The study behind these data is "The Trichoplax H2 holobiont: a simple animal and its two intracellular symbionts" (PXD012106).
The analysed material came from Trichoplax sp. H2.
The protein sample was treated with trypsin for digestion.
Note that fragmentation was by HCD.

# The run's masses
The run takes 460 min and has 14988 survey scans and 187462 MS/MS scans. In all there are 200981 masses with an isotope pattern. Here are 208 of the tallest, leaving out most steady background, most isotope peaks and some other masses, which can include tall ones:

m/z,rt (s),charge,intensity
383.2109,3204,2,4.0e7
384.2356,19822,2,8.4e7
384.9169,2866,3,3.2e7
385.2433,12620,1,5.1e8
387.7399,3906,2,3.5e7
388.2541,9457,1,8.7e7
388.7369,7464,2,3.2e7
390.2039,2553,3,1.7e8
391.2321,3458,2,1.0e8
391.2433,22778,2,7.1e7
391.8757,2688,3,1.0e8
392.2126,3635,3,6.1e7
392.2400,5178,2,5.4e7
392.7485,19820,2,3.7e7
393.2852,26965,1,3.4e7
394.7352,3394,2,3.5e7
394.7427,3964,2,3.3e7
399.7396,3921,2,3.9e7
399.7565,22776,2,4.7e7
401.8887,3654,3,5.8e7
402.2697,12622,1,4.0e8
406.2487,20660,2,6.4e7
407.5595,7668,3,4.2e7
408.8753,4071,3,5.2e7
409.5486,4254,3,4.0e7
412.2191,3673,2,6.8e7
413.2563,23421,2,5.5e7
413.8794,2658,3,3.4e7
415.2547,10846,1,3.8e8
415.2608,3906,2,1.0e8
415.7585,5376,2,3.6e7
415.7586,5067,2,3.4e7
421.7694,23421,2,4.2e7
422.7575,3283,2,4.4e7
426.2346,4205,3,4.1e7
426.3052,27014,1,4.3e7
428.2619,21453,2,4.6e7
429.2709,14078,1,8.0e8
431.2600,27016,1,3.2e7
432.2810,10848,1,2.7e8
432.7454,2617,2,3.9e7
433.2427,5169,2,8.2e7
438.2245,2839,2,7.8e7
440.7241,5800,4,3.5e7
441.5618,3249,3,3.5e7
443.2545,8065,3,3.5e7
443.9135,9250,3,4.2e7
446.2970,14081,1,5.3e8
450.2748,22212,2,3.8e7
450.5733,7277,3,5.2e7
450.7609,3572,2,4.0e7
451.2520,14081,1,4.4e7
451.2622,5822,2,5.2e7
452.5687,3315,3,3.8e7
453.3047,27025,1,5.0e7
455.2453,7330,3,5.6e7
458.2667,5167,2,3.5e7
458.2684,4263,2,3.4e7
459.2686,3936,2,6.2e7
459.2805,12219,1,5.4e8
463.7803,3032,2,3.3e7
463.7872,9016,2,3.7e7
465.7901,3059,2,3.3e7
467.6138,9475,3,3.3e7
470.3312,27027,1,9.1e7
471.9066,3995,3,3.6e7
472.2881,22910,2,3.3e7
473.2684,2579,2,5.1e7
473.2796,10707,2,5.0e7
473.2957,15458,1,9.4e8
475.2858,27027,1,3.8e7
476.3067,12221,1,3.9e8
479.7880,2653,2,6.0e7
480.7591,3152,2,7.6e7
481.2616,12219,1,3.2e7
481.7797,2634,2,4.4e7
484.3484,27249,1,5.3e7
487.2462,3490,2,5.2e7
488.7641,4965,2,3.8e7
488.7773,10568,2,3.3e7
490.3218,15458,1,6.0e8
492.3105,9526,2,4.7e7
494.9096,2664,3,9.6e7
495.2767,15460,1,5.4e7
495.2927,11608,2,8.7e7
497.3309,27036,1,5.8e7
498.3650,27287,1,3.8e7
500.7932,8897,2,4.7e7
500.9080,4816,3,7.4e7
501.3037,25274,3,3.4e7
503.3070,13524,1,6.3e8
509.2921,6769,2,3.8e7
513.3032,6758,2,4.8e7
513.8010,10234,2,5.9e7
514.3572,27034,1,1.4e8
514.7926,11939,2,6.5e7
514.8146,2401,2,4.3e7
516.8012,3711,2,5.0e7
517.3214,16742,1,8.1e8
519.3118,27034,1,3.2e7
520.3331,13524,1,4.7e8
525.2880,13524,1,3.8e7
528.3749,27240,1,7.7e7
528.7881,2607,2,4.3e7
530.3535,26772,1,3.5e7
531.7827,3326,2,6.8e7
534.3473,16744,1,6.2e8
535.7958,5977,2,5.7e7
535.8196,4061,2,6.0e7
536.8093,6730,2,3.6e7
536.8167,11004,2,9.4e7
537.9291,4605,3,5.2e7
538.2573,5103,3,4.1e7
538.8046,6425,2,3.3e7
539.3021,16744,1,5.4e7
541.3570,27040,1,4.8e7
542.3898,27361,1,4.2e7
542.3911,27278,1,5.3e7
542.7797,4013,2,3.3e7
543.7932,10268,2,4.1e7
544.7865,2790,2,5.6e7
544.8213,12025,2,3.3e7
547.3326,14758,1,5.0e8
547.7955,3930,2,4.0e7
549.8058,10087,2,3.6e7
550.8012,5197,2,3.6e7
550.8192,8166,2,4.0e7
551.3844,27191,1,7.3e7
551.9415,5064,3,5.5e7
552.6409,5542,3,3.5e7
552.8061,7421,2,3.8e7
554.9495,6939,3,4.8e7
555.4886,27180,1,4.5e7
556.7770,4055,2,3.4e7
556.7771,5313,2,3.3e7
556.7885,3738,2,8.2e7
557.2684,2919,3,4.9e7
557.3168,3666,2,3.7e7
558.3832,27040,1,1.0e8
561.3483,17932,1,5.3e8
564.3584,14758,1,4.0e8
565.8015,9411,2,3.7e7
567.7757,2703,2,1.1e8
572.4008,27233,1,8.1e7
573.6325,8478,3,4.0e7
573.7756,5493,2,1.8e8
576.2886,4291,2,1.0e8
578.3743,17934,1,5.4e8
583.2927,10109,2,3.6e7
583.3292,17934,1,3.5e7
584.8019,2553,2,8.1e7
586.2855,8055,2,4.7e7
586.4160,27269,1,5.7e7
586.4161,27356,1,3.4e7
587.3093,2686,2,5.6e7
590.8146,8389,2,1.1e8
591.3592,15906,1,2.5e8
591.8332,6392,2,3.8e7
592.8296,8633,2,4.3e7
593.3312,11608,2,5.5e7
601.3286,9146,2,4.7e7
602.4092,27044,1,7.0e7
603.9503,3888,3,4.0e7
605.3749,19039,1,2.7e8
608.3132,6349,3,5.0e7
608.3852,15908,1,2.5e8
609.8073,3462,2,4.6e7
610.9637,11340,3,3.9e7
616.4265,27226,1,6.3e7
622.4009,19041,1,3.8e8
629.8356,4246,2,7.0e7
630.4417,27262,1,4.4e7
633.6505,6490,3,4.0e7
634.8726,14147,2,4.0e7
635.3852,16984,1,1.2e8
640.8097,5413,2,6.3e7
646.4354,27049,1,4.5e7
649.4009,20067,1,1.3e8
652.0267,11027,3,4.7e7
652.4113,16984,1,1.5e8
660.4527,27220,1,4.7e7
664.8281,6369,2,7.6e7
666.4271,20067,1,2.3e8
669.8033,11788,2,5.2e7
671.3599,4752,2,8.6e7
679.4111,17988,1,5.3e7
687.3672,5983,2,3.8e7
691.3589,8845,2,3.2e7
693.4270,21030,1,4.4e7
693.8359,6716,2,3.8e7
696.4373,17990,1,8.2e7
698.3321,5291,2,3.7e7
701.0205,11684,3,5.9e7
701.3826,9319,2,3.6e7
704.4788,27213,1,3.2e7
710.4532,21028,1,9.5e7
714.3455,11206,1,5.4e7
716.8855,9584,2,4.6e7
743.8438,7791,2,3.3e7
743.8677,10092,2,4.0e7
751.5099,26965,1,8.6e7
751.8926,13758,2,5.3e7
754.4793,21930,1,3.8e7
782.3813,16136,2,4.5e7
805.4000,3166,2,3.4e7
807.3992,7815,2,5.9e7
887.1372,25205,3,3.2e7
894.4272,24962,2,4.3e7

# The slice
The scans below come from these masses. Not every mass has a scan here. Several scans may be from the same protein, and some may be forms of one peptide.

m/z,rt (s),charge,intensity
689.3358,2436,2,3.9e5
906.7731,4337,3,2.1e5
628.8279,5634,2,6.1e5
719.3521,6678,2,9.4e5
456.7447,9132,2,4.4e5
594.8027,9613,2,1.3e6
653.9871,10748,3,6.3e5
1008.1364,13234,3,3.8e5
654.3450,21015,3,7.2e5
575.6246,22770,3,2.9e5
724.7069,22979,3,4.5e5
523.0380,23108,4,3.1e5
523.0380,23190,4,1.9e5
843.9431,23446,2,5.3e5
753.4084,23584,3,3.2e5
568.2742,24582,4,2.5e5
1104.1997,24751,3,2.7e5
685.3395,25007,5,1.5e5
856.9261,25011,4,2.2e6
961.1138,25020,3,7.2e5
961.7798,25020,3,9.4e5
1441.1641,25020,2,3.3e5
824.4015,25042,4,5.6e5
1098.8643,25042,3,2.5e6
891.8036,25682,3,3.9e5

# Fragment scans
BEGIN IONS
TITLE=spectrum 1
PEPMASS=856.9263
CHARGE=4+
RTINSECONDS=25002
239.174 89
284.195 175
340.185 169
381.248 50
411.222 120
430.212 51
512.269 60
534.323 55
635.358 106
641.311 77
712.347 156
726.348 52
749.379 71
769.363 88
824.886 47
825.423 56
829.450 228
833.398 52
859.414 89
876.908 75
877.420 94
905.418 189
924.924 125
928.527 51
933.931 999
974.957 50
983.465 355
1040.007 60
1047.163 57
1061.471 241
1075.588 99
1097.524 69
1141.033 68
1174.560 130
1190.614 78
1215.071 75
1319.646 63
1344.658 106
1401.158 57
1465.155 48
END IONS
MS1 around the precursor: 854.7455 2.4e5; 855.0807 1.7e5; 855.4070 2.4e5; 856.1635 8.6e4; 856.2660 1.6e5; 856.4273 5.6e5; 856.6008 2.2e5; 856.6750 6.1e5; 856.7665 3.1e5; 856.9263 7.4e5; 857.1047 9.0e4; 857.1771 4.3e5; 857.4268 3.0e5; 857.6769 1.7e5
ID: GLLPIEATEAFSDLVGGSQSMEDFVGHTSATKK as its M+2 isotope
Assignment confidence: near certain
Lower-ranked matches: -
From: Epidermal retinol dehydrogenase 2 (TRIADDRAFT_62171, B3SD14, Trichoplax adhaerens)
Annotated peaks: [(284.195, "b3"), (340.185, "internal-PIE"), (381.248, "b4"), (411.222, "internal-PIEA"), (512.269, "internal-PIEAT"), (534.323, "y5"), (635.358, "y6"), (641.311, "internal-PIEATE"), (769.363, "y14^2"), (824.886, "y15-NH3^2"), (829.450, "y8"), (833.398, "y15^2"), (876.908, "y16^2"), (905.418, "y17^2"), (924.924, "y18-H2O^2"), (928.527, "y9"), (933.931, "y18^2"), (974.957, "y19-NH3^2"), (983.465, "y19^2"), (1040.007, "y20^2"), (1047.163, "y30^3"), (1075.588, "y10"), (1097.524, "y21^2"), (1141.033, "y22^2"), (1190.614, "y11"), (1319.646, "y12"), (1344.658, "b13"), (1465.155, "y28^2")]

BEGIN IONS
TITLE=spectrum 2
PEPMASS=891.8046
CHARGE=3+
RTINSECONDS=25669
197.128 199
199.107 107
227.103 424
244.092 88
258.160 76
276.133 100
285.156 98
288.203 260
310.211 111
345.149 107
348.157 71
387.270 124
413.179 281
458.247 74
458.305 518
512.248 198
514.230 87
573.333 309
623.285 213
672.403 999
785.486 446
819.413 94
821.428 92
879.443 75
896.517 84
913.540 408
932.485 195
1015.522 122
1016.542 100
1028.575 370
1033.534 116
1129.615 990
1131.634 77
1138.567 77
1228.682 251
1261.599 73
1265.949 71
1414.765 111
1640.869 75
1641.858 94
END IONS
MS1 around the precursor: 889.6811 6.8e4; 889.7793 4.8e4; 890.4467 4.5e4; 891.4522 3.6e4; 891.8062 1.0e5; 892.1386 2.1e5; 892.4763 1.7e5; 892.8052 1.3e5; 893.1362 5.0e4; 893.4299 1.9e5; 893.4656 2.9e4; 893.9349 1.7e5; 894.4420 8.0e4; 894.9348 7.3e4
ID: FQSLM(+15.99)PVLTPEWVTDQIVDAVLR
Assignment confidence: near certain
Lower-ranked matches: -
From: Epidermal retinol dehydrogenase 2 (TRIADDRAFT_62171, B3SD14, Trichoplax adhaerens)
Annotated peaks: [(197.128, "internal-PV"), (199.107, "internal-TP"), (227.103, "internal-PE"), (244.092, "internal-DQ"), (276.133, "b2"), (288.203, "y2"), (310.211, "internal-PVL"), (345.149, "b3-H2O"), (348.157, "internal-SLM(+15.99)"), (387.270, "y3"), (413.179, "internal-PEW"), (458.305, "y4"), (512.248, "internal-PEWV"), (514.230, "internal-TPEW"), (573.333, "y5"), (623.285, "b5"), (672.403, "y6"), (785.486, "y7"), (819.413, "b7"), (896.517, "y8-NH3"), (913.540, "y8"), (932.485, "b8"), (1015.522, "b9-H2O"), (1028.575, "y9"), (1033.534, "b9"), (1129.615, "y10"), (1228.682, "y11"), (1414.765, "y12"), (1640.869, "y14")]

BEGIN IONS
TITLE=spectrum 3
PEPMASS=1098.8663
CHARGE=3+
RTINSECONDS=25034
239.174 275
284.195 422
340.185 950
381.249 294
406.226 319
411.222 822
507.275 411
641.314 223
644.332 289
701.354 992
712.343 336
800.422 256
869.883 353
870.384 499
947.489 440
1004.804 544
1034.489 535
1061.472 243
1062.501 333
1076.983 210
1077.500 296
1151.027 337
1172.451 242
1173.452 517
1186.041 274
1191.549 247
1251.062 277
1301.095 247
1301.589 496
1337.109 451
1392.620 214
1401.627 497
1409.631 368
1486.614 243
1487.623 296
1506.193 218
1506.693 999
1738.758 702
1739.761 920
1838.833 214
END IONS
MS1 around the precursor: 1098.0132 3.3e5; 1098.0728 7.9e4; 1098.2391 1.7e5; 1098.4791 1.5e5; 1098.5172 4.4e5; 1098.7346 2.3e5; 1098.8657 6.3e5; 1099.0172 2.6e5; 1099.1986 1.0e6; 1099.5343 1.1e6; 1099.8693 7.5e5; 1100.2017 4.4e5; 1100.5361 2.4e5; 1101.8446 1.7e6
ID: GLLPIEATEAFSDLVGGSQSMEDFVGHTSATK
Assignment confidence: very likely
Lower-ranked matches: -
From: Epidermal retinol dehydrogenase 2 (TRIADDRAFT_62171, B3SD14, Trichoplax adhaerens)
Annotated peaks: [(284.195, "b3"), (340.185, "internal-PIE"), (381.249, "b4"), (406.226, "y4"), (411.222, "internal-PIEA"), (507.275, "y5"), (641.314, "internal-PIEATE"), (644.332, "y6"), (701.354, "y7"), (800.422, "y8"), (869.883, "y17^2"), (870.384, "y17^2+i"), (947.489, "y9"), (1076.983, "y21^2"), (1186.041, "y23^2"), (1191.549, "y11"), (1301.095, "y25^2"), (1301.589, "y25^2+i"), (1409.631, "y13"), (1506.193, "y29^2"), (1738.758, "y17"), (1739.761, "y17+i")]

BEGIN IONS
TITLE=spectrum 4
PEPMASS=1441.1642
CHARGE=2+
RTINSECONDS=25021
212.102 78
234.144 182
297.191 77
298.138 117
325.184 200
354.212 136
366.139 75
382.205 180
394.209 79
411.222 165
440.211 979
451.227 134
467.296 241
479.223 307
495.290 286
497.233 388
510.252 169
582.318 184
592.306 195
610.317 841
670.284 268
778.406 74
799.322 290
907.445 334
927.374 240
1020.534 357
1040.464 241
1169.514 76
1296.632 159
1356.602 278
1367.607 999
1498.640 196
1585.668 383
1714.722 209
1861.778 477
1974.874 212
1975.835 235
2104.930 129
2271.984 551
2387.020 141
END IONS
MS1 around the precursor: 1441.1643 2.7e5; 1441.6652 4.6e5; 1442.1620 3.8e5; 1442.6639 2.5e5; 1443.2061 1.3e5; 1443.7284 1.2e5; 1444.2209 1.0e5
ID: LGPGGLDPAEIFESMPTELQEC(+57.02)FESK
Assignment confidence: near certain
Lower-ranked matches: -
From: Hsp90 chaperone protein kinase-targeting subunit (TRIADDRAFT_32935, B3SC16, Trichoplax adhaerens)
Annotated peaks: [(212.102, "internal-GPG"), (234.144, "y2"), (297.191, "a4"), (298.138, "internal-PAE"), (325.184, "b4"), (354.212, "a5"), (382.205, "b5"), (411.222, "internal-PAEI"), (440.211, "internal-PGGLD"), (467.296, "a6"), (495.290, "b6"), (510.252, "y4"), (582.318, "a7"), (592.306, "b7-H2O"), (610.317, "b7"), (670.284, "y5"), (778.406, "b9"), (799.322, "y6"), (907.445, "b10"), (927.374, "y7"), (1020.534, "b11"), (1040.464, "y8"), (1169.514, "y9"), (1296.632, "b13"), (1367.607, "y11"), (1498.640, "y12"), (1585.668, "y13"), (1714.722, "y14"), (1861.778, "y15"), (1974.874, "y16"), (2271.984, "y19"), (2387.020, "y20")]

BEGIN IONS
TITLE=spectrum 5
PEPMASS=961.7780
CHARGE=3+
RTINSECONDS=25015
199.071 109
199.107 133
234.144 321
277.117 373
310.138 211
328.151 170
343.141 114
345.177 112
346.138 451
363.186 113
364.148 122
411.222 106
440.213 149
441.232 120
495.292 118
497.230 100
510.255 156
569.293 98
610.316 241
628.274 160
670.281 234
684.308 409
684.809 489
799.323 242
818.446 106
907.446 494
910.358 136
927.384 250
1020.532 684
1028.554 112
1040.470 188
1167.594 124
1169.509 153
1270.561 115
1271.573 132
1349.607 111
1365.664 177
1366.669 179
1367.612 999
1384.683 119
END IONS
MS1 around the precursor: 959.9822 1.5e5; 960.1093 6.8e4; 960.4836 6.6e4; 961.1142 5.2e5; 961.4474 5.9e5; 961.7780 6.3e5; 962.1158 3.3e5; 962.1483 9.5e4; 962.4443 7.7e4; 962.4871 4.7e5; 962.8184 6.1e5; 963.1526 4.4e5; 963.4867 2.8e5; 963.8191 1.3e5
ID: LGPGGLDPAEIFESMPTELQEC(+57.02)FESK as its M+2 isotope
Assignment confidence: near certain
Lower-ranked matches: -
From: Hsp90 chaperone protein kinase-targeting subunit (TRIADDRAFT_32935, B3SC16, Trichoplax adhaerens)
Annotated peaks: [(199.107, "internal-PT"), (234.144, "y2"), (277.117, "internal-FE"), (310.138, "internal-PTE-H2O"), (328.151, "internal-PTE"), (345.177, "y3-H2O"), (346.138, "internal-FES-H2O"), (363.186, "y3"), (364.148, "internal-FES"), (411.222, "internal-PAEI"), (440.213, "internal-PGGLD"), (441.232, "internal-PTEL"), (495.292, "b6"), (510.255, "y4"), (569.293, "internal-PTELQ"), (610.316, "b7"), (670.281, "y5"), (684.308, "y11^2"), (684.809, "y11^2+i"), (799.323, "y6"), (907.446, "b10"), (910.358, "y7-NH3"), (927.384, "y7"), (1020.532, "b11"), (1040.470, "y8"), (1167.594, "b12"), (1169.509, "y9"), (1270.561, "y10"), (1271.573, "y10+i"), (1349.607, "y11-H2O"), (1365.664, "b14-H2O"), (1366.669, "b14-H2O+i"), (1367.612, "y11")]

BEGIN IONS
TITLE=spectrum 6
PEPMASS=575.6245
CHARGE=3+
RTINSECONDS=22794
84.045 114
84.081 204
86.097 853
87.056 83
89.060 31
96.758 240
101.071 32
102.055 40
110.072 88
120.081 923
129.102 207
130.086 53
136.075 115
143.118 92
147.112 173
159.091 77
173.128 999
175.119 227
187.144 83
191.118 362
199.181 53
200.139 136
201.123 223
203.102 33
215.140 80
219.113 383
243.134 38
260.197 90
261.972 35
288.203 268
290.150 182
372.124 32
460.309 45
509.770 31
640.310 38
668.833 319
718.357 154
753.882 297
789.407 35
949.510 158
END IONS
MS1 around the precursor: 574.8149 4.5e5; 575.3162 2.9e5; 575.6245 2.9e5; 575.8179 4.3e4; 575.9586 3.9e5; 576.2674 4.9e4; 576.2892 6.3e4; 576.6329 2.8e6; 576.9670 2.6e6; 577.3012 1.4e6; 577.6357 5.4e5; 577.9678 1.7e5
ID: FAAVGFDESLRDELR
Assignment confidence: near certain
Lower-ranked matches: -
From: Epidermal retinol dehydrogenase 2 (TRIADDRAFT_62171, B3SD14, Trichoplax adhaerens)
Annotated peaks: [(84.045, "imm(E-H2O)"), (86.097, "imm(L/I)"), (102.055, "imm(E)"), (120.081, "imm(F)"), (173.128, "internal-SL-CO"), (175.119, "y1"), (191.118, "a2"), (201.123, "internal-SL"), (215.140, "internal-EL-CO"), (219.113, "b2"), (243.134, "internal-EL"), (288.203, "y2"), (290.150, "b3"), (668.833, "y11^2"), (718.357, "y12^2"), (753.882, "y13^2"), (789.407, "y14^2")]

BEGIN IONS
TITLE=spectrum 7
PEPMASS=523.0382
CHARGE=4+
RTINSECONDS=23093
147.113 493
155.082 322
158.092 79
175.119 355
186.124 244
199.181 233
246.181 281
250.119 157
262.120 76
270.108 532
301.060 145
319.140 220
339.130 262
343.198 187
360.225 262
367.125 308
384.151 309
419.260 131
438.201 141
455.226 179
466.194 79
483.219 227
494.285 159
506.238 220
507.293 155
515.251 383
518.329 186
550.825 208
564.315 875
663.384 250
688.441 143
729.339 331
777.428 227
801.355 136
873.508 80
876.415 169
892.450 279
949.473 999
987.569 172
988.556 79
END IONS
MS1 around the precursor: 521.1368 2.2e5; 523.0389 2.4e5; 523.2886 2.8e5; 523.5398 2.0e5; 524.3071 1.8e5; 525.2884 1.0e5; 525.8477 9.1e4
ID: KDVGDVDFLINNAGIVSGKK
Assignment confidence: near certain
Lower-ranked matches: -
From: Epidermal retinol dehydrogenase 2 (TRIADDRAFT_62171, B3SD14, Trichoplax adhaerens)
Annotated peaks: [(147.113, "y1"), (343.198, "b3"), (419.260, "y4"), (494.285, "y10^2"), (515.251, "b5"), (518.329, "y5"), (550.825, "y11^2"), (688.441, "y7"), (729.339, "b7"), (873.508, "y9"), (876.415, "b8"), (987.569, "y10")]

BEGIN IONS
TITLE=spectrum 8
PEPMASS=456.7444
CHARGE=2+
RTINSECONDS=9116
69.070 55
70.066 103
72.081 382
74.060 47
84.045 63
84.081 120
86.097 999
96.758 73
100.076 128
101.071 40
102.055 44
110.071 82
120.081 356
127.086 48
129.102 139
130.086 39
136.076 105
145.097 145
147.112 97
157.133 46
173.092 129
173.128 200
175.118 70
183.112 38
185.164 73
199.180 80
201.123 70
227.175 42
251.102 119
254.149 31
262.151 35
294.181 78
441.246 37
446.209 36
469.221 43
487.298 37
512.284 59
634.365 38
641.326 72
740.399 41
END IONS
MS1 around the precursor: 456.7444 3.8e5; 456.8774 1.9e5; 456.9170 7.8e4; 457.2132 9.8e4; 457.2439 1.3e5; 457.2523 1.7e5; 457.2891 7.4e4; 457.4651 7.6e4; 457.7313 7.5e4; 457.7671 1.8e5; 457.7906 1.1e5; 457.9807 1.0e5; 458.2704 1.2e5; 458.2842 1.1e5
ID: ATVEAFFK
Assignment confidence: near certain
Lower-ranked matches: -
From: Hsp90 chaperone protein kinase-targeting subunit (TRIADDRAFT_32935, B3SC16, Trichoplax adhaerens)
Annotated peaks: [(72.081, "imm(V)"), (74.060, "imm(T)"), (84.045, "imm(E-H2O)"), (84.081, "imm(K-NH3)"), (102.055, "imm(E)"), (120.081, "imm(F)"), (129.102, "y1-H2O"), (130.086, "y1-NH3"), (145.097, "a2"), (147.112, "y1"), (173.092, "b2"), (254.149, "b3-H2O"), (294.181, "y2"), (441.246, "y3"), (512.284, "y4"), (641.326, "y5"), (740.399, "y6")]

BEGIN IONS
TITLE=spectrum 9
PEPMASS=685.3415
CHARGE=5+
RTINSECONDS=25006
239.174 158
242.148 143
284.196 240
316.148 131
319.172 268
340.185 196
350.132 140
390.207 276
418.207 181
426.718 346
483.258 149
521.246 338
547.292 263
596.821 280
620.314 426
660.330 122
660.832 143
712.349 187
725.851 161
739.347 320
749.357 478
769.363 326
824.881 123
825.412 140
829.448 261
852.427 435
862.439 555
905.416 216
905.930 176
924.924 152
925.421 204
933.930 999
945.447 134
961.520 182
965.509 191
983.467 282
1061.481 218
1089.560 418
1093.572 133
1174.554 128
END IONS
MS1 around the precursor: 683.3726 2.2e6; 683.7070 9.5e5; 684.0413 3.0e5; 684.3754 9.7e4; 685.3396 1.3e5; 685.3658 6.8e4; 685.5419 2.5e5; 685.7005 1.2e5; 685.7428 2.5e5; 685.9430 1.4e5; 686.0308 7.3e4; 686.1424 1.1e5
Against scan 3, the neutral mass is about 128.09 Da heavier. Shared peaks include scan 3's b3. Shifted by that mass, divided by the ion's charge: that scan's y7 to 829.448 (y8 here), y17^2 to 933.930 (y18^2 here).
ID: GLLPIEATEAFSDLVGGSQSMEDFVGHTSATKK
Assignment confidence: very likely
Lower-ranked matches: -
From: Epidermal retinol dehydrogenase 2 (TRIADDRAFT_62171, B3SD14, Trichoplax adhaerens)
Annotated peaks: [(284.196, "b3"), (316.148, "internal-SDL"), (340.185, "internal-PIE"), (350.132, "internal-FSD"), (660.330, "y12^2"), (660.832, "y12^2+i"), (725.851, "y13^2"), (769.363, "y14^2"), (824.881, "y15-NH3^2"), (829.448, "y8"), (905.416, "y17^2"), (924.924, "y18-H2O^2"), (925.421, "y18-NH3^2"), (933.930, "y18^2"), (983.467, "y19^2")]

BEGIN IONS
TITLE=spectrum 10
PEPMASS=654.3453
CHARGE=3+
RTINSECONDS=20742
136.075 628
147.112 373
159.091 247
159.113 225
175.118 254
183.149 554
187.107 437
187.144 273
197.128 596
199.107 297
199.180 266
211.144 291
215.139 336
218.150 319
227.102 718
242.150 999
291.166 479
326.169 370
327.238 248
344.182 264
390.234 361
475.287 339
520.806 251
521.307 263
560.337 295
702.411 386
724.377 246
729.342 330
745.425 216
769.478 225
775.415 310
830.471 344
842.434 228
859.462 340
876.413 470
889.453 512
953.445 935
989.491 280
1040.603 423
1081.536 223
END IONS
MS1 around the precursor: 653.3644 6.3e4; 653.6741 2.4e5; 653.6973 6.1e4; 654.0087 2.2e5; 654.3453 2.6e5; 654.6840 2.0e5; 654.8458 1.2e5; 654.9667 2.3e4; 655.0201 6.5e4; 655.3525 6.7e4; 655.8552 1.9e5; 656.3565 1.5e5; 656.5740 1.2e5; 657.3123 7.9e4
Relative to scan 7, the neutral mass is about 128.11 Da lighter. The peaks in common include that scan's b7, b8 and y1. Shifted by that mass: that scan's y7 to 560.337 (y6 here), y10 to 859.462 (y9 here).
ID: KDVGDVDFLINNAGIVSGK
Assignment confidence: very likely
Lower-ranked matches: -
From: Epidermal retinol dehydrogenase 2 (TRIADDRAFT_62171, B3SD14, Trichoplax adhaerens)
Annotated peaks: [(147.112, "y1"), (187.107, "y2-NH3"), (227.102, "b2-NH3"), (242.150, "internal-AGI"), (291.166, "y3"), (326.169, "b3-NH3"), (390.234, "y4"), (560.337, "y6"), (729.342, "b7"), (745.425, "y8"), (842.434, "y9-NH3"), (859.462, "y9"), (876.413, "b8"), (989.491, "b9")]

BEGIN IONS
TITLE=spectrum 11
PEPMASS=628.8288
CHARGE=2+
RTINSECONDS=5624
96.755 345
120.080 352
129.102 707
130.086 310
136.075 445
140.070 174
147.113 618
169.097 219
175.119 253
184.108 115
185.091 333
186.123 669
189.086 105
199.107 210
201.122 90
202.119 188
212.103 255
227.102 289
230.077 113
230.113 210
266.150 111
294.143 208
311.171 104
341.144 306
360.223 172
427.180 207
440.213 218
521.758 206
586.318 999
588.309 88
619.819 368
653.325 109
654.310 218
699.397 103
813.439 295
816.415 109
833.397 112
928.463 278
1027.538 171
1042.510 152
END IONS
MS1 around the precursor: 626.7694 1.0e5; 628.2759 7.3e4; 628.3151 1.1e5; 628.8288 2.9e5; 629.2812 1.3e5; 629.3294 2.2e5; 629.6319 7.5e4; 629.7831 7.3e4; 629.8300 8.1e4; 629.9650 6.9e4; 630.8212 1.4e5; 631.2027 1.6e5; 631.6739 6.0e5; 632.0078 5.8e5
ID: QTVDNLPENVK
Assignment confidence: near certain
Lower-ranked matches: -
From: UDP-glucuronosyltransferase (TRIADDRAFT_22929, B3RST8, Trichoplax adhaerens)
Annotated peaks: [(129.102, "y1-H2O"), (130.086, "y1-NH3"), (147.113, "y1"), (199.107, "internal-PE-CO"), (201.122, "internal-TV"), (202.119, "a2"), (212.103, "b2-H2O"), (227.102, "internal-PE"), (230.077, "internal-DN"), (230.113, "b2"), (311.171, "b3-H2O"), (341.144, "internal-PEN"), (360.223, "y3"), (427.180, "b4-NH3"), (440.213, "internal-DNLP"), (586.318, "y5"), (619.819, "prec-H2O^2"), (653.325, "b6-H2O"), (654.310, "b6-NH3"), (699.397, "y6"), (813.439, "y7"), (928.463, "y8"), (1027.538, "y9")]

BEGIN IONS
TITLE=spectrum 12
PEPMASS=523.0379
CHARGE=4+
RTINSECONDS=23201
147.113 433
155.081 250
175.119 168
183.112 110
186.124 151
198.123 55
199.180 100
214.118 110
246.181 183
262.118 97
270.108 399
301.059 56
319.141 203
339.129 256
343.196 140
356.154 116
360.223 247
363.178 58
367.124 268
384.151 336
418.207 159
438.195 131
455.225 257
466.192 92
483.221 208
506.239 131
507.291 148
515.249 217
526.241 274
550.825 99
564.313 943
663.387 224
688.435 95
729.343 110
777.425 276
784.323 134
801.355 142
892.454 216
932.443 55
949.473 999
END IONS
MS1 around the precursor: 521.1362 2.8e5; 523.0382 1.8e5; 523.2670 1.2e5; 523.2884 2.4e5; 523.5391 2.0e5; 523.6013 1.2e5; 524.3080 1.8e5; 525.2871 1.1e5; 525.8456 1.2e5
Same precursor as scan 7, but 2 min later. Shared peaks include scan 7's b3, b5, b7, y1, y7 and y11^2.
ID: KDVGDVDFLINNAGIVSGKK
Assignment confidence: very likely
Lower-ranked matches: -
From: Epidermal retinol dehydrogenase 2 (TRIADDRAFT_62171, B3SD14, Trichoplax adhaerens)
Annotated peaks: [(147.113, "y1"), (343.196, "b3"), (515.249, "b5"), (550.825, "y11^2"), (688.435, "y7"), (729.343, "b7")]

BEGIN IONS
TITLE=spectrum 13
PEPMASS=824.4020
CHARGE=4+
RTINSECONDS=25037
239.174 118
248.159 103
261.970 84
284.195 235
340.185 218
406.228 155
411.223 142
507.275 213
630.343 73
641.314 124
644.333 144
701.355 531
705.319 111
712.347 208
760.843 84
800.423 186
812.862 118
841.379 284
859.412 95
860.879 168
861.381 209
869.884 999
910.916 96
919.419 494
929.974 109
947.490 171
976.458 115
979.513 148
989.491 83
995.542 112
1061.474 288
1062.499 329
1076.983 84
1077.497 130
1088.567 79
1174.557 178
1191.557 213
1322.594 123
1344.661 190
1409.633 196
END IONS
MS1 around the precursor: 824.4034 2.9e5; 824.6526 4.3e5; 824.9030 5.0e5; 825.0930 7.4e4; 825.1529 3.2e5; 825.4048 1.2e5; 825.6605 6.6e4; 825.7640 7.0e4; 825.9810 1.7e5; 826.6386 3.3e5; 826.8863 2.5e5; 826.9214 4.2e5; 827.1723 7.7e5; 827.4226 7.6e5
The same neutral mass as scan 3, at another charge and at about the same time. Recurring here: scan 3's y6, y7, y8, y9, y11, y13, y17^2 and y21^2.
ID: GLLPIEATEAFSDLVGGSQSMEDFVGHTSATK
Assignment confidence: near certain
Lower-ranked matches: -
From: Epidermal retinol dehydrogenase 2 (TRIADDRAFT_62171, B3SD14, Trichoplax adhaerens)
Annotated peaks: [(248.159, "y2"), (284.195, "b3"), (340.185, "internal-PIE"), (406.228, "y4"), (411.223, "internal-PIEA"), (507.275, "y5"), (641.314, "internal-PIEATE"), (644.333, "y6"), (701.355, "y7"), (705.319, "y13^2"), (800.423, "y8"), (812.862, "y15^2"), (841.379, "y16^2"), (860.879, "y17-H2O^2"), (861.381, "y17-H2O^2+i"), (869.884, "y17^2"), (919.419, "y18^2"), (947.490, "y9"), (995.542, "b10"), (1076.983, "y21^2"), (1191.557, "y11"), (1322.594, "y12"), (1344.661, "b13"), (1409.633, "y13")]

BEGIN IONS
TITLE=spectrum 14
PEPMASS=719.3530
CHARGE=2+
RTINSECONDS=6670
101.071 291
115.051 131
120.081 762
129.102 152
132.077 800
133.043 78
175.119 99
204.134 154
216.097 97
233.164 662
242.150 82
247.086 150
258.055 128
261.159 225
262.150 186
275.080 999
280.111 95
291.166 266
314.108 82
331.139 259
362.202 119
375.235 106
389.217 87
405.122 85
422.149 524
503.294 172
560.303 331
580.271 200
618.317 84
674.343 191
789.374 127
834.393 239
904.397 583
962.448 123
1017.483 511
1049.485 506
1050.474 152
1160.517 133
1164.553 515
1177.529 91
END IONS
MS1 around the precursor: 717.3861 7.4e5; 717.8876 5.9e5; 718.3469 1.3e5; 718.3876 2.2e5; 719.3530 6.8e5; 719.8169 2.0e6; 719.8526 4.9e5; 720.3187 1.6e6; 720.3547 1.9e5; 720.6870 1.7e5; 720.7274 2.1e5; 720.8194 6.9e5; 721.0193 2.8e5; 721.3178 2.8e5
ID: FLQSQDTDQLSR
Assignment confidence: near certain
Lower-ranked matches: -
From: Uncharacterized protein (TRIADDRAFT_6126, B3RI22, Trichoplax adhaerens)
Annotated peaks: [(101.071, "imm(Q)"), (120.081, "imm(F)"), (175.119, "y1"), (233.164, "a2"), (261.159, "b2"), (262.150, "y2"), (375.235, "y3"), (389.217, "b3"), (503.294, "y4"), (580.271, "y10-H2O^2"), (618.317, "y5"), (834.393, "y7"), (962.448, "y8"), (1049.485, "y9"), (1160.517, "y10-NH3")]
Likely also present: NC(+57.02)FIDDNPTASGK, 2+, precursor 719.82. Ions: y2 204.134, b2 275.080, y3 291.166, y4 362.202, b3 422.149, y6 560.303, y7 674.343, y8 789.374, y9 904.397, y10 1017.483, y11 1164.553

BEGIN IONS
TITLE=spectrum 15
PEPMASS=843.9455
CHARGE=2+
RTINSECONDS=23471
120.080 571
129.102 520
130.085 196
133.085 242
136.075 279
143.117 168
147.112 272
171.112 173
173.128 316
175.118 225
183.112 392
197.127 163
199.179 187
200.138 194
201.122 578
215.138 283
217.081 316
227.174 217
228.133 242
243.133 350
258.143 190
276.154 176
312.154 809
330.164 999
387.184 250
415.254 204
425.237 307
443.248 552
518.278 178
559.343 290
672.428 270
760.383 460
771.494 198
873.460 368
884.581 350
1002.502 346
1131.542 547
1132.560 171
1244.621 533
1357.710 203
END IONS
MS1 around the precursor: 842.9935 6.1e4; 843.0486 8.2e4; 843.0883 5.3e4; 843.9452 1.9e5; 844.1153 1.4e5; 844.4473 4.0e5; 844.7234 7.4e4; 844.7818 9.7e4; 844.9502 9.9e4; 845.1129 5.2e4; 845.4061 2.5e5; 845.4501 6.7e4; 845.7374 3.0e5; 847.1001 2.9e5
ID: LSELLEEINQLEEK
Assignment confidence: near certain
Lower-ranked matches: -
From: Hsp90 chaperone protein kinase-targeting subunit (TRIADDRAFT_32935, B3SC16, Trichoplax adhaerens)
Annotated peaks: [(129.102, "y1-H2O"), (130.085, "y1-NH3"), (147.112, "y1"), (173.128, "a2"), (183.112, "b2-H2O"), (199.179, "internal-LL-CO"), (200.138, "internal-IN-CO"), (201.122, "b2"), (215.138, "internal-EL-CO"), (217.081, "internal-SE"), (227.174, "internal-LL"), (228.133, "internal-IN"), (243.133, "internal-EL"), (258.143, "y2-H2O"), (276.154, "y2"), (312.154, "b3-H2O"), (330.164, "b3"), (387.184, "y3-H2O"), (415.254, "a4"), (425.237, "b4-H2O"), (443.248, "b4"), (518.278, "y4"), (760.383, "y6"), (873.460, "y7"), (1002.502, "y8"), (1131.542, "y9"), (1244.621, "y10"), (1357.710, "y11")]

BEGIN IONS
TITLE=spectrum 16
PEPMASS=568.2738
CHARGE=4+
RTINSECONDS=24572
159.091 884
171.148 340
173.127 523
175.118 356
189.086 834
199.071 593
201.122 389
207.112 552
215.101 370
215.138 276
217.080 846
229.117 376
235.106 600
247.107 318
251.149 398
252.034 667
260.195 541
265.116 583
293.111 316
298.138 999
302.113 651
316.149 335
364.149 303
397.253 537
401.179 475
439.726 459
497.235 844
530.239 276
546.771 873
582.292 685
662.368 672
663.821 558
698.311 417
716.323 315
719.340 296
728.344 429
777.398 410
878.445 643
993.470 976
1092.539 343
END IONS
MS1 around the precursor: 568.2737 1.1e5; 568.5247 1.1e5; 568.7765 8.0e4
ID: DTVVDWVEYAVDTDGAHHLK
Assignment confidence: near certain
Lower-ranked matches: -
From: UDP-glucuronosyltransferase (TRIADDRAFT_22929, B3RST8, Trichoplax adhaerens)
Annotated peaks: [(159.091, "imm(W)"), (173.127, "internal-TV-CO"), (189.086, "a2"), (199.071, "b2-H2O"), (201.122, "internal-TV"), (207.112, "internal-YA-CO"), (215.101, "internal-VD"), (217.080, "b2"), (229.117, "internal-VE"), (235.106, "internal-YA"), (251.149, "internal-HL"), (260.195, "y2"), (265.116, "internal-EY-CO"), (293.111, "internal-EY"), (298.138, "b3-H2O"), (302.113, "internal-DW"), (316.149, "b3"), (364.149, "internal-EYA"), (397.253, "y3"), (401.179, "internal-VDW"), (439.726, "y8^2"), (497.235, "y9^2"), (530.239, "b5"), (546.771, "y10^2"), (582.292, "y11^2"), (662.368, "y6"), (663.821, "y12^2"), (698.311, "b6-H2O"), (716.323, "b6"), (719.340, "y13-H2O^2"), (728.344, "y13^2"), (777.398, "y7"), (878.445, "y8"), (993.470, "y9"), (1092.539, "y10")]

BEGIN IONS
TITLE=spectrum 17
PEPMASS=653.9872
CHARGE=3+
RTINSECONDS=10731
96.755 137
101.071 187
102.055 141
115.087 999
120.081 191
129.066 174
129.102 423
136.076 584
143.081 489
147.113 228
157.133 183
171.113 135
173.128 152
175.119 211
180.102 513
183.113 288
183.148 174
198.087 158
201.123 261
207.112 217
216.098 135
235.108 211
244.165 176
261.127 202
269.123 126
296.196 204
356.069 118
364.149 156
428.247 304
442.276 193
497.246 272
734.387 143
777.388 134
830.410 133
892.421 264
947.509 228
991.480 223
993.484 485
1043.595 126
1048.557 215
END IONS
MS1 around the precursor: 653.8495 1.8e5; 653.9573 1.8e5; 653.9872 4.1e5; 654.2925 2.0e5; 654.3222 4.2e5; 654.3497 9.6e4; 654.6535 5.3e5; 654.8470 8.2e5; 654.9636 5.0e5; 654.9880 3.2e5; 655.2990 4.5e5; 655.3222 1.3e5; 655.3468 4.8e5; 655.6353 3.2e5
ID: AAGGTAYTYIVDIC(+57.02)NKDK
Assignment confidence: very likely
Lower-ranked matches: -
From: Epidermal retinol dehydrogenase 2 (TRIADDRAFT_62171, B3SD14, Trichoplax adhaerens)
Annotated peaks: [(115.087, "a2"), (129.102, "y1-H2O"), (136.076, "imm(Y)"), (143.081, "b2"), (147.113, "y1"), (198.087, "internal-GGT-H2O"), (216.098, "internal-GGT"), (777.388, "y6"), (892.421, "y7"), (991.480, "y8")]

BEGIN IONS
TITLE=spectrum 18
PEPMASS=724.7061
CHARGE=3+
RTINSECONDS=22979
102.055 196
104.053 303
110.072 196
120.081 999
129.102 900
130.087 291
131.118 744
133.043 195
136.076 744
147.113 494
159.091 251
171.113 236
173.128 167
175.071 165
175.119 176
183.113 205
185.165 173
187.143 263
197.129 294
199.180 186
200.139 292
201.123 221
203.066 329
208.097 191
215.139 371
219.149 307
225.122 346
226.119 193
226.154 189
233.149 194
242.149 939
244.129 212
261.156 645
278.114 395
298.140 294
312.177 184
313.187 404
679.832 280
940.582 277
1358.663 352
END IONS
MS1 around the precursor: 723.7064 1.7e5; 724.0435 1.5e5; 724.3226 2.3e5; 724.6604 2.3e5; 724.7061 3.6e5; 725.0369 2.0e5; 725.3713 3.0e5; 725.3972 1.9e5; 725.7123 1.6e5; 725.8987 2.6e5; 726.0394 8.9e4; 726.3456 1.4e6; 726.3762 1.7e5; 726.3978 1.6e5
ID: LQAVLSAMPKEEAEDWLNK
Assignment confidence: very likely
Lower-ranked matches: -
From: Hsp90 chaperone protein kinase-targeting subunit (TRIADDRAFT_32935, B3SC16, Trichoplax adhaerens)
Annotated peaks: [(102.055, "imm(E)"), (104.053, "imm(M)"), (129.102, "y1-H2O"), (130.087, "y1-NH3"), (147.113, "y1"), (159.091, "imm(W)"), (225.122, "b2-NH3"), (242.149, "b2"), (244.129, "y2-NH3"), (261.156, "y2"), (313.187, "b3"), (679.832, "y11^2"), (1358.663, "y11")]

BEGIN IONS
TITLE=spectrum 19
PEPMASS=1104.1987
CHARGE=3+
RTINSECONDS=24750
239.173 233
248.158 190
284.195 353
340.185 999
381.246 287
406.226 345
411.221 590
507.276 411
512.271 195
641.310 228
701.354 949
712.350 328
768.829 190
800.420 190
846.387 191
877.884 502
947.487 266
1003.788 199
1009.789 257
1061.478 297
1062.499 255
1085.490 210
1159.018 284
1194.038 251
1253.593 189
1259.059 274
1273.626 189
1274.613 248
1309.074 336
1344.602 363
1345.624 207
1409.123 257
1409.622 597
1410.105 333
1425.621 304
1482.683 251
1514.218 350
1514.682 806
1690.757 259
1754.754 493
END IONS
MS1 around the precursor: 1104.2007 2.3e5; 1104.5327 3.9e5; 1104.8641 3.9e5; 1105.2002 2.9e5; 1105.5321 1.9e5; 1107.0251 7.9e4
Relative to scan 13, the neutral mass is about 16.00 Da heavier. The peaks in common include that scan's b3, y2, y4, y5, y7, y8 and y9. Shifted by that mass, divided by the ion's charge: scan 13's y13 to 1425.621, y17^2 to 877.884.
ID: GLLPIEATEAFSDLVGGSQSM(+15.99)EDFVGHTSATK
Assignment confidence: very likely
Lower-ranked matches: -
From: Epidermal retinol dehydrogenase 2 (TRIADDRAFT_62171, B3SD14, Trichoplax adhaerens)
Annotated peaks: [(248.158, "y2"), (284.195, "b3"), (340.185, "internal-PIE"), (381.246, "b4"), (406.226, "y4"), (411.221, "internal-PIEA"), (507.276, "y5"), (512.271, "internal-PIEAT"), (641.310, "internal-PIEATE"), (701.354, "y7"), (768.829, "y14-NH3^2"), (800.420, "y8"), (877.884, "y17^2"), (947.487, "y9"), (1009.789, "y29^3"), (1194.038, "y23^2"), (1309.074, "y25^2"), (1344.602, "y26^2"), (1409.123, "y27^2"), (1409.622, "y27^2+i"), (1425.621, "y13"), (1690.757, "y17-CH4SO"), (1754.754, "y17")]

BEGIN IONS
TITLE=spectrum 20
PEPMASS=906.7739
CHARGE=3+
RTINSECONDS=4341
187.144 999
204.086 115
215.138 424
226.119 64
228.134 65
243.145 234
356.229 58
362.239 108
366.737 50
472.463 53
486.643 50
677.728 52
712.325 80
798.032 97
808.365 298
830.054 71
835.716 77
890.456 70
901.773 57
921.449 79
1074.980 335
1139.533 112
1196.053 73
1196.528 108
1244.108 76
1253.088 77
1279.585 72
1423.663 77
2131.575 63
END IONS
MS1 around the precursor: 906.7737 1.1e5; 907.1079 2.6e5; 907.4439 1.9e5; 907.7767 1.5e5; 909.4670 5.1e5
ID: TIINKPNQEQEGSTEQLSDEDKSK
Assignment confidence: very likely
Lower-ranked matches: -
From: Hsp90 chaperone protein kinase-targeting subunit (TRIADDRAFT_32935, B3SC16, Trichoplax adhaerens)
Annotated peaks: [(187.144, "a2"), (215.138, "b2"), (228.134, "internal-IN"), (243.145, "internal-NK"), (356.229, "internal-INK"), (362.239, "y3"), (712.325, "y13^2"), (808.365, "y7"), (921.449, "y8"), (1074.980, "y19^2"), (1196.053, "y21^2"), (1279.585, "y11"), (1423.663, "y13")]

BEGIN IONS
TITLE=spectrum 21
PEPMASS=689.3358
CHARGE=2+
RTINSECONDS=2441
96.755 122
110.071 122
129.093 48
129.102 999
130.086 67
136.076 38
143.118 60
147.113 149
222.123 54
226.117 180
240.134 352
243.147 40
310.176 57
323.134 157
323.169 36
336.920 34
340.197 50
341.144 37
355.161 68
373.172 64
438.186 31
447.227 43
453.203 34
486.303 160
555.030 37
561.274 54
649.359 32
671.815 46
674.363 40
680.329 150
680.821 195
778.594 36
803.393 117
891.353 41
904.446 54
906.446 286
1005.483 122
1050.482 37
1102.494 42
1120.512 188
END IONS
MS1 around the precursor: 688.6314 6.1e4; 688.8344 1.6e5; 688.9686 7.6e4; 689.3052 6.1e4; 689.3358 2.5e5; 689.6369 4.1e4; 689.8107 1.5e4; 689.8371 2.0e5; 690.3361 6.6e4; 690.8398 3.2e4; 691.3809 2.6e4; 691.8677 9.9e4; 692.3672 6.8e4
ID: EKDTTELNHYK
Assignment confidence: near certain
Lower-ranked matches: -
From: Hsp90 chaperone protein kinase-targeting subunit (TRIADDRAFT_32935, B3SC16, Trichoplax adhaerens)
Annotated peaks: [(110.071, "imm(H)"), (129.102, "y1-H2O"), (130.086, "y1-NH3"), (136.076, "imm(Y)"), (147.113, "y1"), (240.134, "b2-H2O"), (310.176, "y2"), (355.161, "b3-H2O"), (373.172, "b3"), (447.227, "y3"), (561.274, "y4"), (674.363, "y5"), (680.329, "prec-H2O^2"), (680.821, "prec-NH3^2"), (803.393, "y6"), (904.446, "y7"), (1005.483, "y8"), (1050.482, "b9-H2O"), (1102.494, "y9-H2O"), (1120.512, "y9")]

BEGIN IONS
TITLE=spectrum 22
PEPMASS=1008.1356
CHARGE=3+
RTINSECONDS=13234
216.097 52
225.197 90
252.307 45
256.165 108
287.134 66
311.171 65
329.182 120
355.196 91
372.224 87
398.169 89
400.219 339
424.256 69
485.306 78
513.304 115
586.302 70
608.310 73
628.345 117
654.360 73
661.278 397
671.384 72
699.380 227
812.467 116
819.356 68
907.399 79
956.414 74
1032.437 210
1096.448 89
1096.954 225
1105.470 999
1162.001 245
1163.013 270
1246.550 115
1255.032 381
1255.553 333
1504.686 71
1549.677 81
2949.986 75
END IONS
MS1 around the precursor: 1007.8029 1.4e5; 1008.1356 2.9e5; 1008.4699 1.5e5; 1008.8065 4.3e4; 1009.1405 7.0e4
ID: AIASGLWIPNADEGRDDIGNHGTPNTSDQ as its M+1 isotope
Assignment confidence: very likely
Lower-ranked matches: -
From: Hsp90 chaperone protein kinase-targeting subunit (TRIADDRAFT_32935, B3SC16, Trichoplax adhaerens)
Annotated peaks: [(216.097, "internal-NT"), (256.165, "b3"), (329.182, "internal-IASG"), (372.224, "a5"), (398.169, "internal-PNAD"), (400.219, "b5"), (485.306, "a6"), (513.304, "b6"), (661.278, "y6"), (671.384, "a7"), (699.380, "b7"), (812.467, "b8"), (819.356, "y8"), (956.414, "y9"), (1096.954, "y21-NH3^2"), (1105.470, "y21^2"), (1162.001, "y22^2"), (1246.550, "y23-NH3^2")]

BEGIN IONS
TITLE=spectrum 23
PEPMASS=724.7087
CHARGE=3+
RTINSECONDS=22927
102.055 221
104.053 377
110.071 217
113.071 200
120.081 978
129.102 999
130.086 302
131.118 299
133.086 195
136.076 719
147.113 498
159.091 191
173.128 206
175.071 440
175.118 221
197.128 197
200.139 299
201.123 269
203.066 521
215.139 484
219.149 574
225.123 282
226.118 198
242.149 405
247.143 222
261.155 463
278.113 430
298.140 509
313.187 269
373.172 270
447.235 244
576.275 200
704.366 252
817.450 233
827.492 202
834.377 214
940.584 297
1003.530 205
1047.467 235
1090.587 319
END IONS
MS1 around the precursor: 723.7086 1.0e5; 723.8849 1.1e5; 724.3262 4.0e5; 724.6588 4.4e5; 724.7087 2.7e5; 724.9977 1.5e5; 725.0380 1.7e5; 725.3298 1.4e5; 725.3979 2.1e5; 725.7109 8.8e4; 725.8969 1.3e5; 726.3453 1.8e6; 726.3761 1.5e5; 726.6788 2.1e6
Same precursor as scan 18. Recurring here: scan 18's b2, b3, y1 and y2.
ID: LQAVLSAMPKEEAEDWLNK
Assignment confidence: toss-up
Lower-ranked matches: -
From: Hsp90 chaperone protein kinase-targeting subunit (TRIADDRAFT_32935, B3SC16, Trichoplax adhaerens), if the peptide is right
Annotated peaks: [(102.055, "imm(E)"), (104.053, "imm(M)"), (129.102, "y1-H2O"), (130.086, "y1-NH3"), (147.113, "y1"), (159.091, "imm(W)"), (225.123, "b2-NH3"), (242.149, "b2"), (261.155, "y2"), (313.187, "b3")]
Likely also present: DSLGMSDDEMSSVLKEWNK, 3+, precursor 724.33. Ions: b2 203.066, b4 373.172, y3 447.235, y4 576.275, y9 1090.587

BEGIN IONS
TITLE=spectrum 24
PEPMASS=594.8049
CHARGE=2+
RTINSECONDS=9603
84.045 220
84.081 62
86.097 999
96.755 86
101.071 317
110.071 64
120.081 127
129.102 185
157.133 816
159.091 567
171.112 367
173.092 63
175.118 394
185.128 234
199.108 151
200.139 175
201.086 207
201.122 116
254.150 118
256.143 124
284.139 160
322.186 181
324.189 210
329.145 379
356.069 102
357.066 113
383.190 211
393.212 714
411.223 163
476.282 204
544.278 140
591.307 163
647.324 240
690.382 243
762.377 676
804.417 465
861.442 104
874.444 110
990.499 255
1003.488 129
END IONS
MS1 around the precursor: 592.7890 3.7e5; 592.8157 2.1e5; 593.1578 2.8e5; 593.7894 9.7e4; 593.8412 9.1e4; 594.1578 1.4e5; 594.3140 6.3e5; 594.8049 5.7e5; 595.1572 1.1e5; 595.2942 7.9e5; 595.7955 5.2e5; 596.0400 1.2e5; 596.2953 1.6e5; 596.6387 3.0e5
ID: TPWNVDTLSR
Assignment confidence: near certain
Lower-ranked matches: -
From: Hsp90 chaperone protein kinase-targeting subunit (TRIADDRAFT_32935, B3SC16, Trichoplax adhaerens)
Annotated peaks: [(86.097, "imm(L/I)"), (159.091, "imm(W)"), (171.112, "a2"), (175.118, "y1"), (199.108, "b2"), (329.145, "internal-NVD"), (476.282, "y4"), (544.278, "y9^2"), (591.307, "y5"), (690.382, "y6"), (804.417, "y7"), (990.499, "y8")]

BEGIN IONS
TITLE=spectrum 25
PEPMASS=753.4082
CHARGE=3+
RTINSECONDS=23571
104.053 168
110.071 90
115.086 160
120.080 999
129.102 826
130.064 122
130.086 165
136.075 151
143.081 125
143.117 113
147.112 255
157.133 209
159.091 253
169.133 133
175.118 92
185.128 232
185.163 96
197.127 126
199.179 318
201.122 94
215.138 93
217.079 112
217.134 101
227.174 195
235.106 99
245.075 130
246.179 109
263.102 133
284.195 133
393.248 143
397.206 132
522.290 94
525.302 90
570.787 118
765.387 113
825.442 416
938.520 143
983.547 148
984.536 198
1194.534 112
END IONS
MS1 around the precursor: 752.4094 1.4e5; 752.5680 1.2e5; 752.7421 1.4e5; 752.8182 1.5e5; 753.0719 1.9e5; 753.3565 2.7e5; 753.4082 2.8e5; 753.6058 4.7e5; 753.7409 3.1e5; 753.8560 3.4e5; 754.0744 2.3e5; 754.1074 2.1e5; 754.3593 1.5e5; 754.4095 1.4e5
ID: VEVTKFTDLEETHAELRLK
Assignment confidence: long shot
Lower-ranked matches: LLELGDEEDVGKIEIAPYVR - long shot
Another sequence also explains some of the peaks.
Annotated peaks (top candidate): [(110.071, "imm(H)"), (120.080, "imm(F)"), (129.102, "y1-H2O"), (130.086, "y1-NH3"), (147.112, "y1"), (201.122, "a2"), (765.387, "b13^2")]

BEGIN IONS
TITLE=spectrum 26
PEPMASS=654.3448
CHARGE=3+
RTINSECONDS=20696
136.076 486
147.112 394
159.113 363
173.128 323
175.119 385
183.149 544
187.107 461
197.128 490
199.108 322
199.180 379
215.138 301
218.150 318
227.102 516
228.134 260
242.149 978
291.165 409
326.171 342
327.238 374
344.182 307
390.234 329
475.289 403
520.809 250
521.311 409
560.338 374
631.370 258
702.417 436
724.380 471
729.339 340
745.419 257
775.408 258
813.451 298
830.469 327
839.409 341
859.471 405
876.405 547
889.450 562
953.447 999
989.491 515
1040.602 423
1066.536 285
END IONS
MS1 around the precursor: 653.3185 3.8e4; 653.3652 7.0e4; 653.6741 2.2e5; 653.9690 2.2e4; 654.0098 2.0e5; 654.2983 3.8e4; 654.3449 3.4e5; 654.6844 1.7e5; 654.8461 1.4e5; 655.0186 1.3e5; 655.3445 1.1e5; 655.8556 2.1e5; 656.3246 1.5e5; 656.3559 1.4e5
Same precursor as scan 10. Shared peaks include that scan's b7, b8, b9, y1, y3, y4, y6 and y8.
ID: KDVGDVDFLINNAGIVSGK
Assignment confidence: very likely
Lower-ranked matches: -
From: Epidermal retinol dehydrogenase 2 (TRIADDRAFT_62171, B3SD14, Trichoplax adhaerens)
Annotated peaks: [(147.112, "y1"), (187.107, "y2-NH3"), (227.102, "b2-NH3"), (242.149, "internal-AGI"), (291.165, "y3"), (326.171, "b3-NH3"), (390.234, "y4"), (560.338, "y6"), (631.370, "y7"), (729.339, "b7"), (745.419, "y8"), (876.405, "b8"), (989.491, "b9")]

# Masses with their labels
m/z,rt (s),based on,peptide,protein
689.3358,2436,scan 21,EKDTTELNHYK,Hsp90 chaperone protein kinase-targeting subunit (B3SC16)
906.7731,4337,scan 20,TIINKPNQEQEGSTEQLSDEDKSK,Hsp90 chaperone protein kinase-targeting subunit (B3SC16)
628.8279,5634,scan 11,QTVDNLPENVK,UDP-glucuronosyltransferase (B3RST8)
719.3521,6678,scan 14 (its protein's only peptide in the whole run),FLQSQDTDQLSR,Uncharacterized protein (B3RI22) (rests on one peptide)
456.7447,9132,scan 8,ATVEAFFK,Hsp90 chaperone protein kinase-targeting subunit (B3SC16)
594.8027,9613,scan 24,TPWNVDTLSR,Hsp90 chaperone protein kinase-targeting subunit (B3SC16)
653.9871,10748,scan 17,AAGGTAYTYIVDIC(+57.02)NKDK,Epidermal retinol dehydrogenase 2 (B3SD14)
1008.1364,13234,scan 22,AIASGLWIPNADEGRDDIGNHGTPNTSDQ as its M+1 isotope,Hsp90 chaperone protein kinase-targeting subunit (B3SC16)
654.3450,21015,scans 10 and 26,KDVGDVDFLINNAGIVSGK,Epidermal retinol dehydrogenase 2 (B3SD14)
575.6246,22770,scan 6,FAAVGFDESLRDELR,Epidermal retinol dehydrogenase 2 (B3SD14)
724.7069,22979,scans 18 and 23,LQAVLSAMPKEEAEDWLNK,Hsp90 chaperone protein kinase-targeting subunit (B3SC16)
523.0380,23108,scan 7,KDVGDVDFLINNAGIVSGKK,Epidermal retinol dehydrogenase 2 (B3SD14)
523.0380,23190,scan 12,KDVGDVDFLINNAGIVSGKK,Epidermal retinol dehydrogenase 2 (B3SD14)
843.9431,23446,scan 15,LSELLEEINQLEEK,Hsp90 chaperone protein kinase-targeting subunit (B3SC16)
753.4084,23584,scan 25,VEVTKFTDLEETHAELRLK (only a guess),-
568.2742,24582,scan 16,DTVVDWVEYAVDTDGAHHLK,UDP-glucuronosyltransferase (B3RST8)
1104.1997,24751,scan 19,GLLPIEATEAFSDLVGGSQSM(+15.99)EDFVGHTSATK,Epidermal retinol dehydrogenase 2 (B3SD14)
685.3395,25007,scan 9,GLLPIEATEAFSDLVGGSQSMEDFVGHTSATKK,Epidermal retinol dehydrogenase 2 (B3SD14)
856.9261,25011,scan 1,GLLPIEATEAFSDLVGGSQSMEDFVGHTSATKK as its M+2 isotope,Epidermal retinol dehydrogenase 2 (B3SD14)
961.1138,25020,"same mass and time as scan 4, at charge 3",LGPGGLDPAEIFESMPTELQEC(+57.02)FESK,Hsp90 chaperone protein kinase-targeting subunit (B3SC16)
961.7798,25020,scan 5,LGPGGLDPAEIFESMPTELQEC(+57.02)FESK as its M+2 isotope,Hsp90 chaperone protein kinase-targeting subunit (B3SC16)
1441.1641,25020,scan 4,LGPGGLDPAEIFESMPTELQEC(+57.02)FESK,Hsp90 chaperone protein kinase-targeting subunit (B3SC16)
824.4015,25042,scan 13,GLLPIEATEAFSDLVGGSQSMEDFVGHTSATK,Epidermal retinol dehydrogenase 2 (B3SD14)
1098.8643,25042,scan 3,GLLPIEATEAFSDLVGGSQSMEDFVGHTSATK,Epidermal retinol dehydrogenase 2 (B3SD14)
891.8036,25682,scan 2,FQSLM(+15.99)PVLTPEWVTDQIVDAVLR,Epidermal retinol dehydrogenase 2 (B3SD14)

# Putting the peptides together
- Scans 1, 2, 3, 6, 7, 9, 10, 12, 13, 17, 19 and 26: 7 peptides of Epidermal retinol dehydrogenase 2 (TRIADDRAFT_62171, B3SD14, Trichoplax adhaerens). These scans cover residues 84-101, 111-130, 192-206, 234-256 and 275-307 of its 309 residues.
- Scans 4, 5, 8, 15, 18, 20, 21, 22 and 24: 8 peptides of Hsp90 chaperone protein kinase-targeting subunit (TRIADDRAFT_32935, B3SC16, Trichoplax adhaerens). These scans cover residues 63-73, 76-89, 100-109, 115-138, 225-232, 276-301 and 306-353 of its 353 residues. Scan 23 may belong here too.
- Scans 11 and 16: 2 peptides of UDP-glucuronosyltransferase (TRIADDRAFT_22929, B3RST8, Trichoplax adhaerens). These scans cover residues 218-228 and 333-352 of its 400 residues.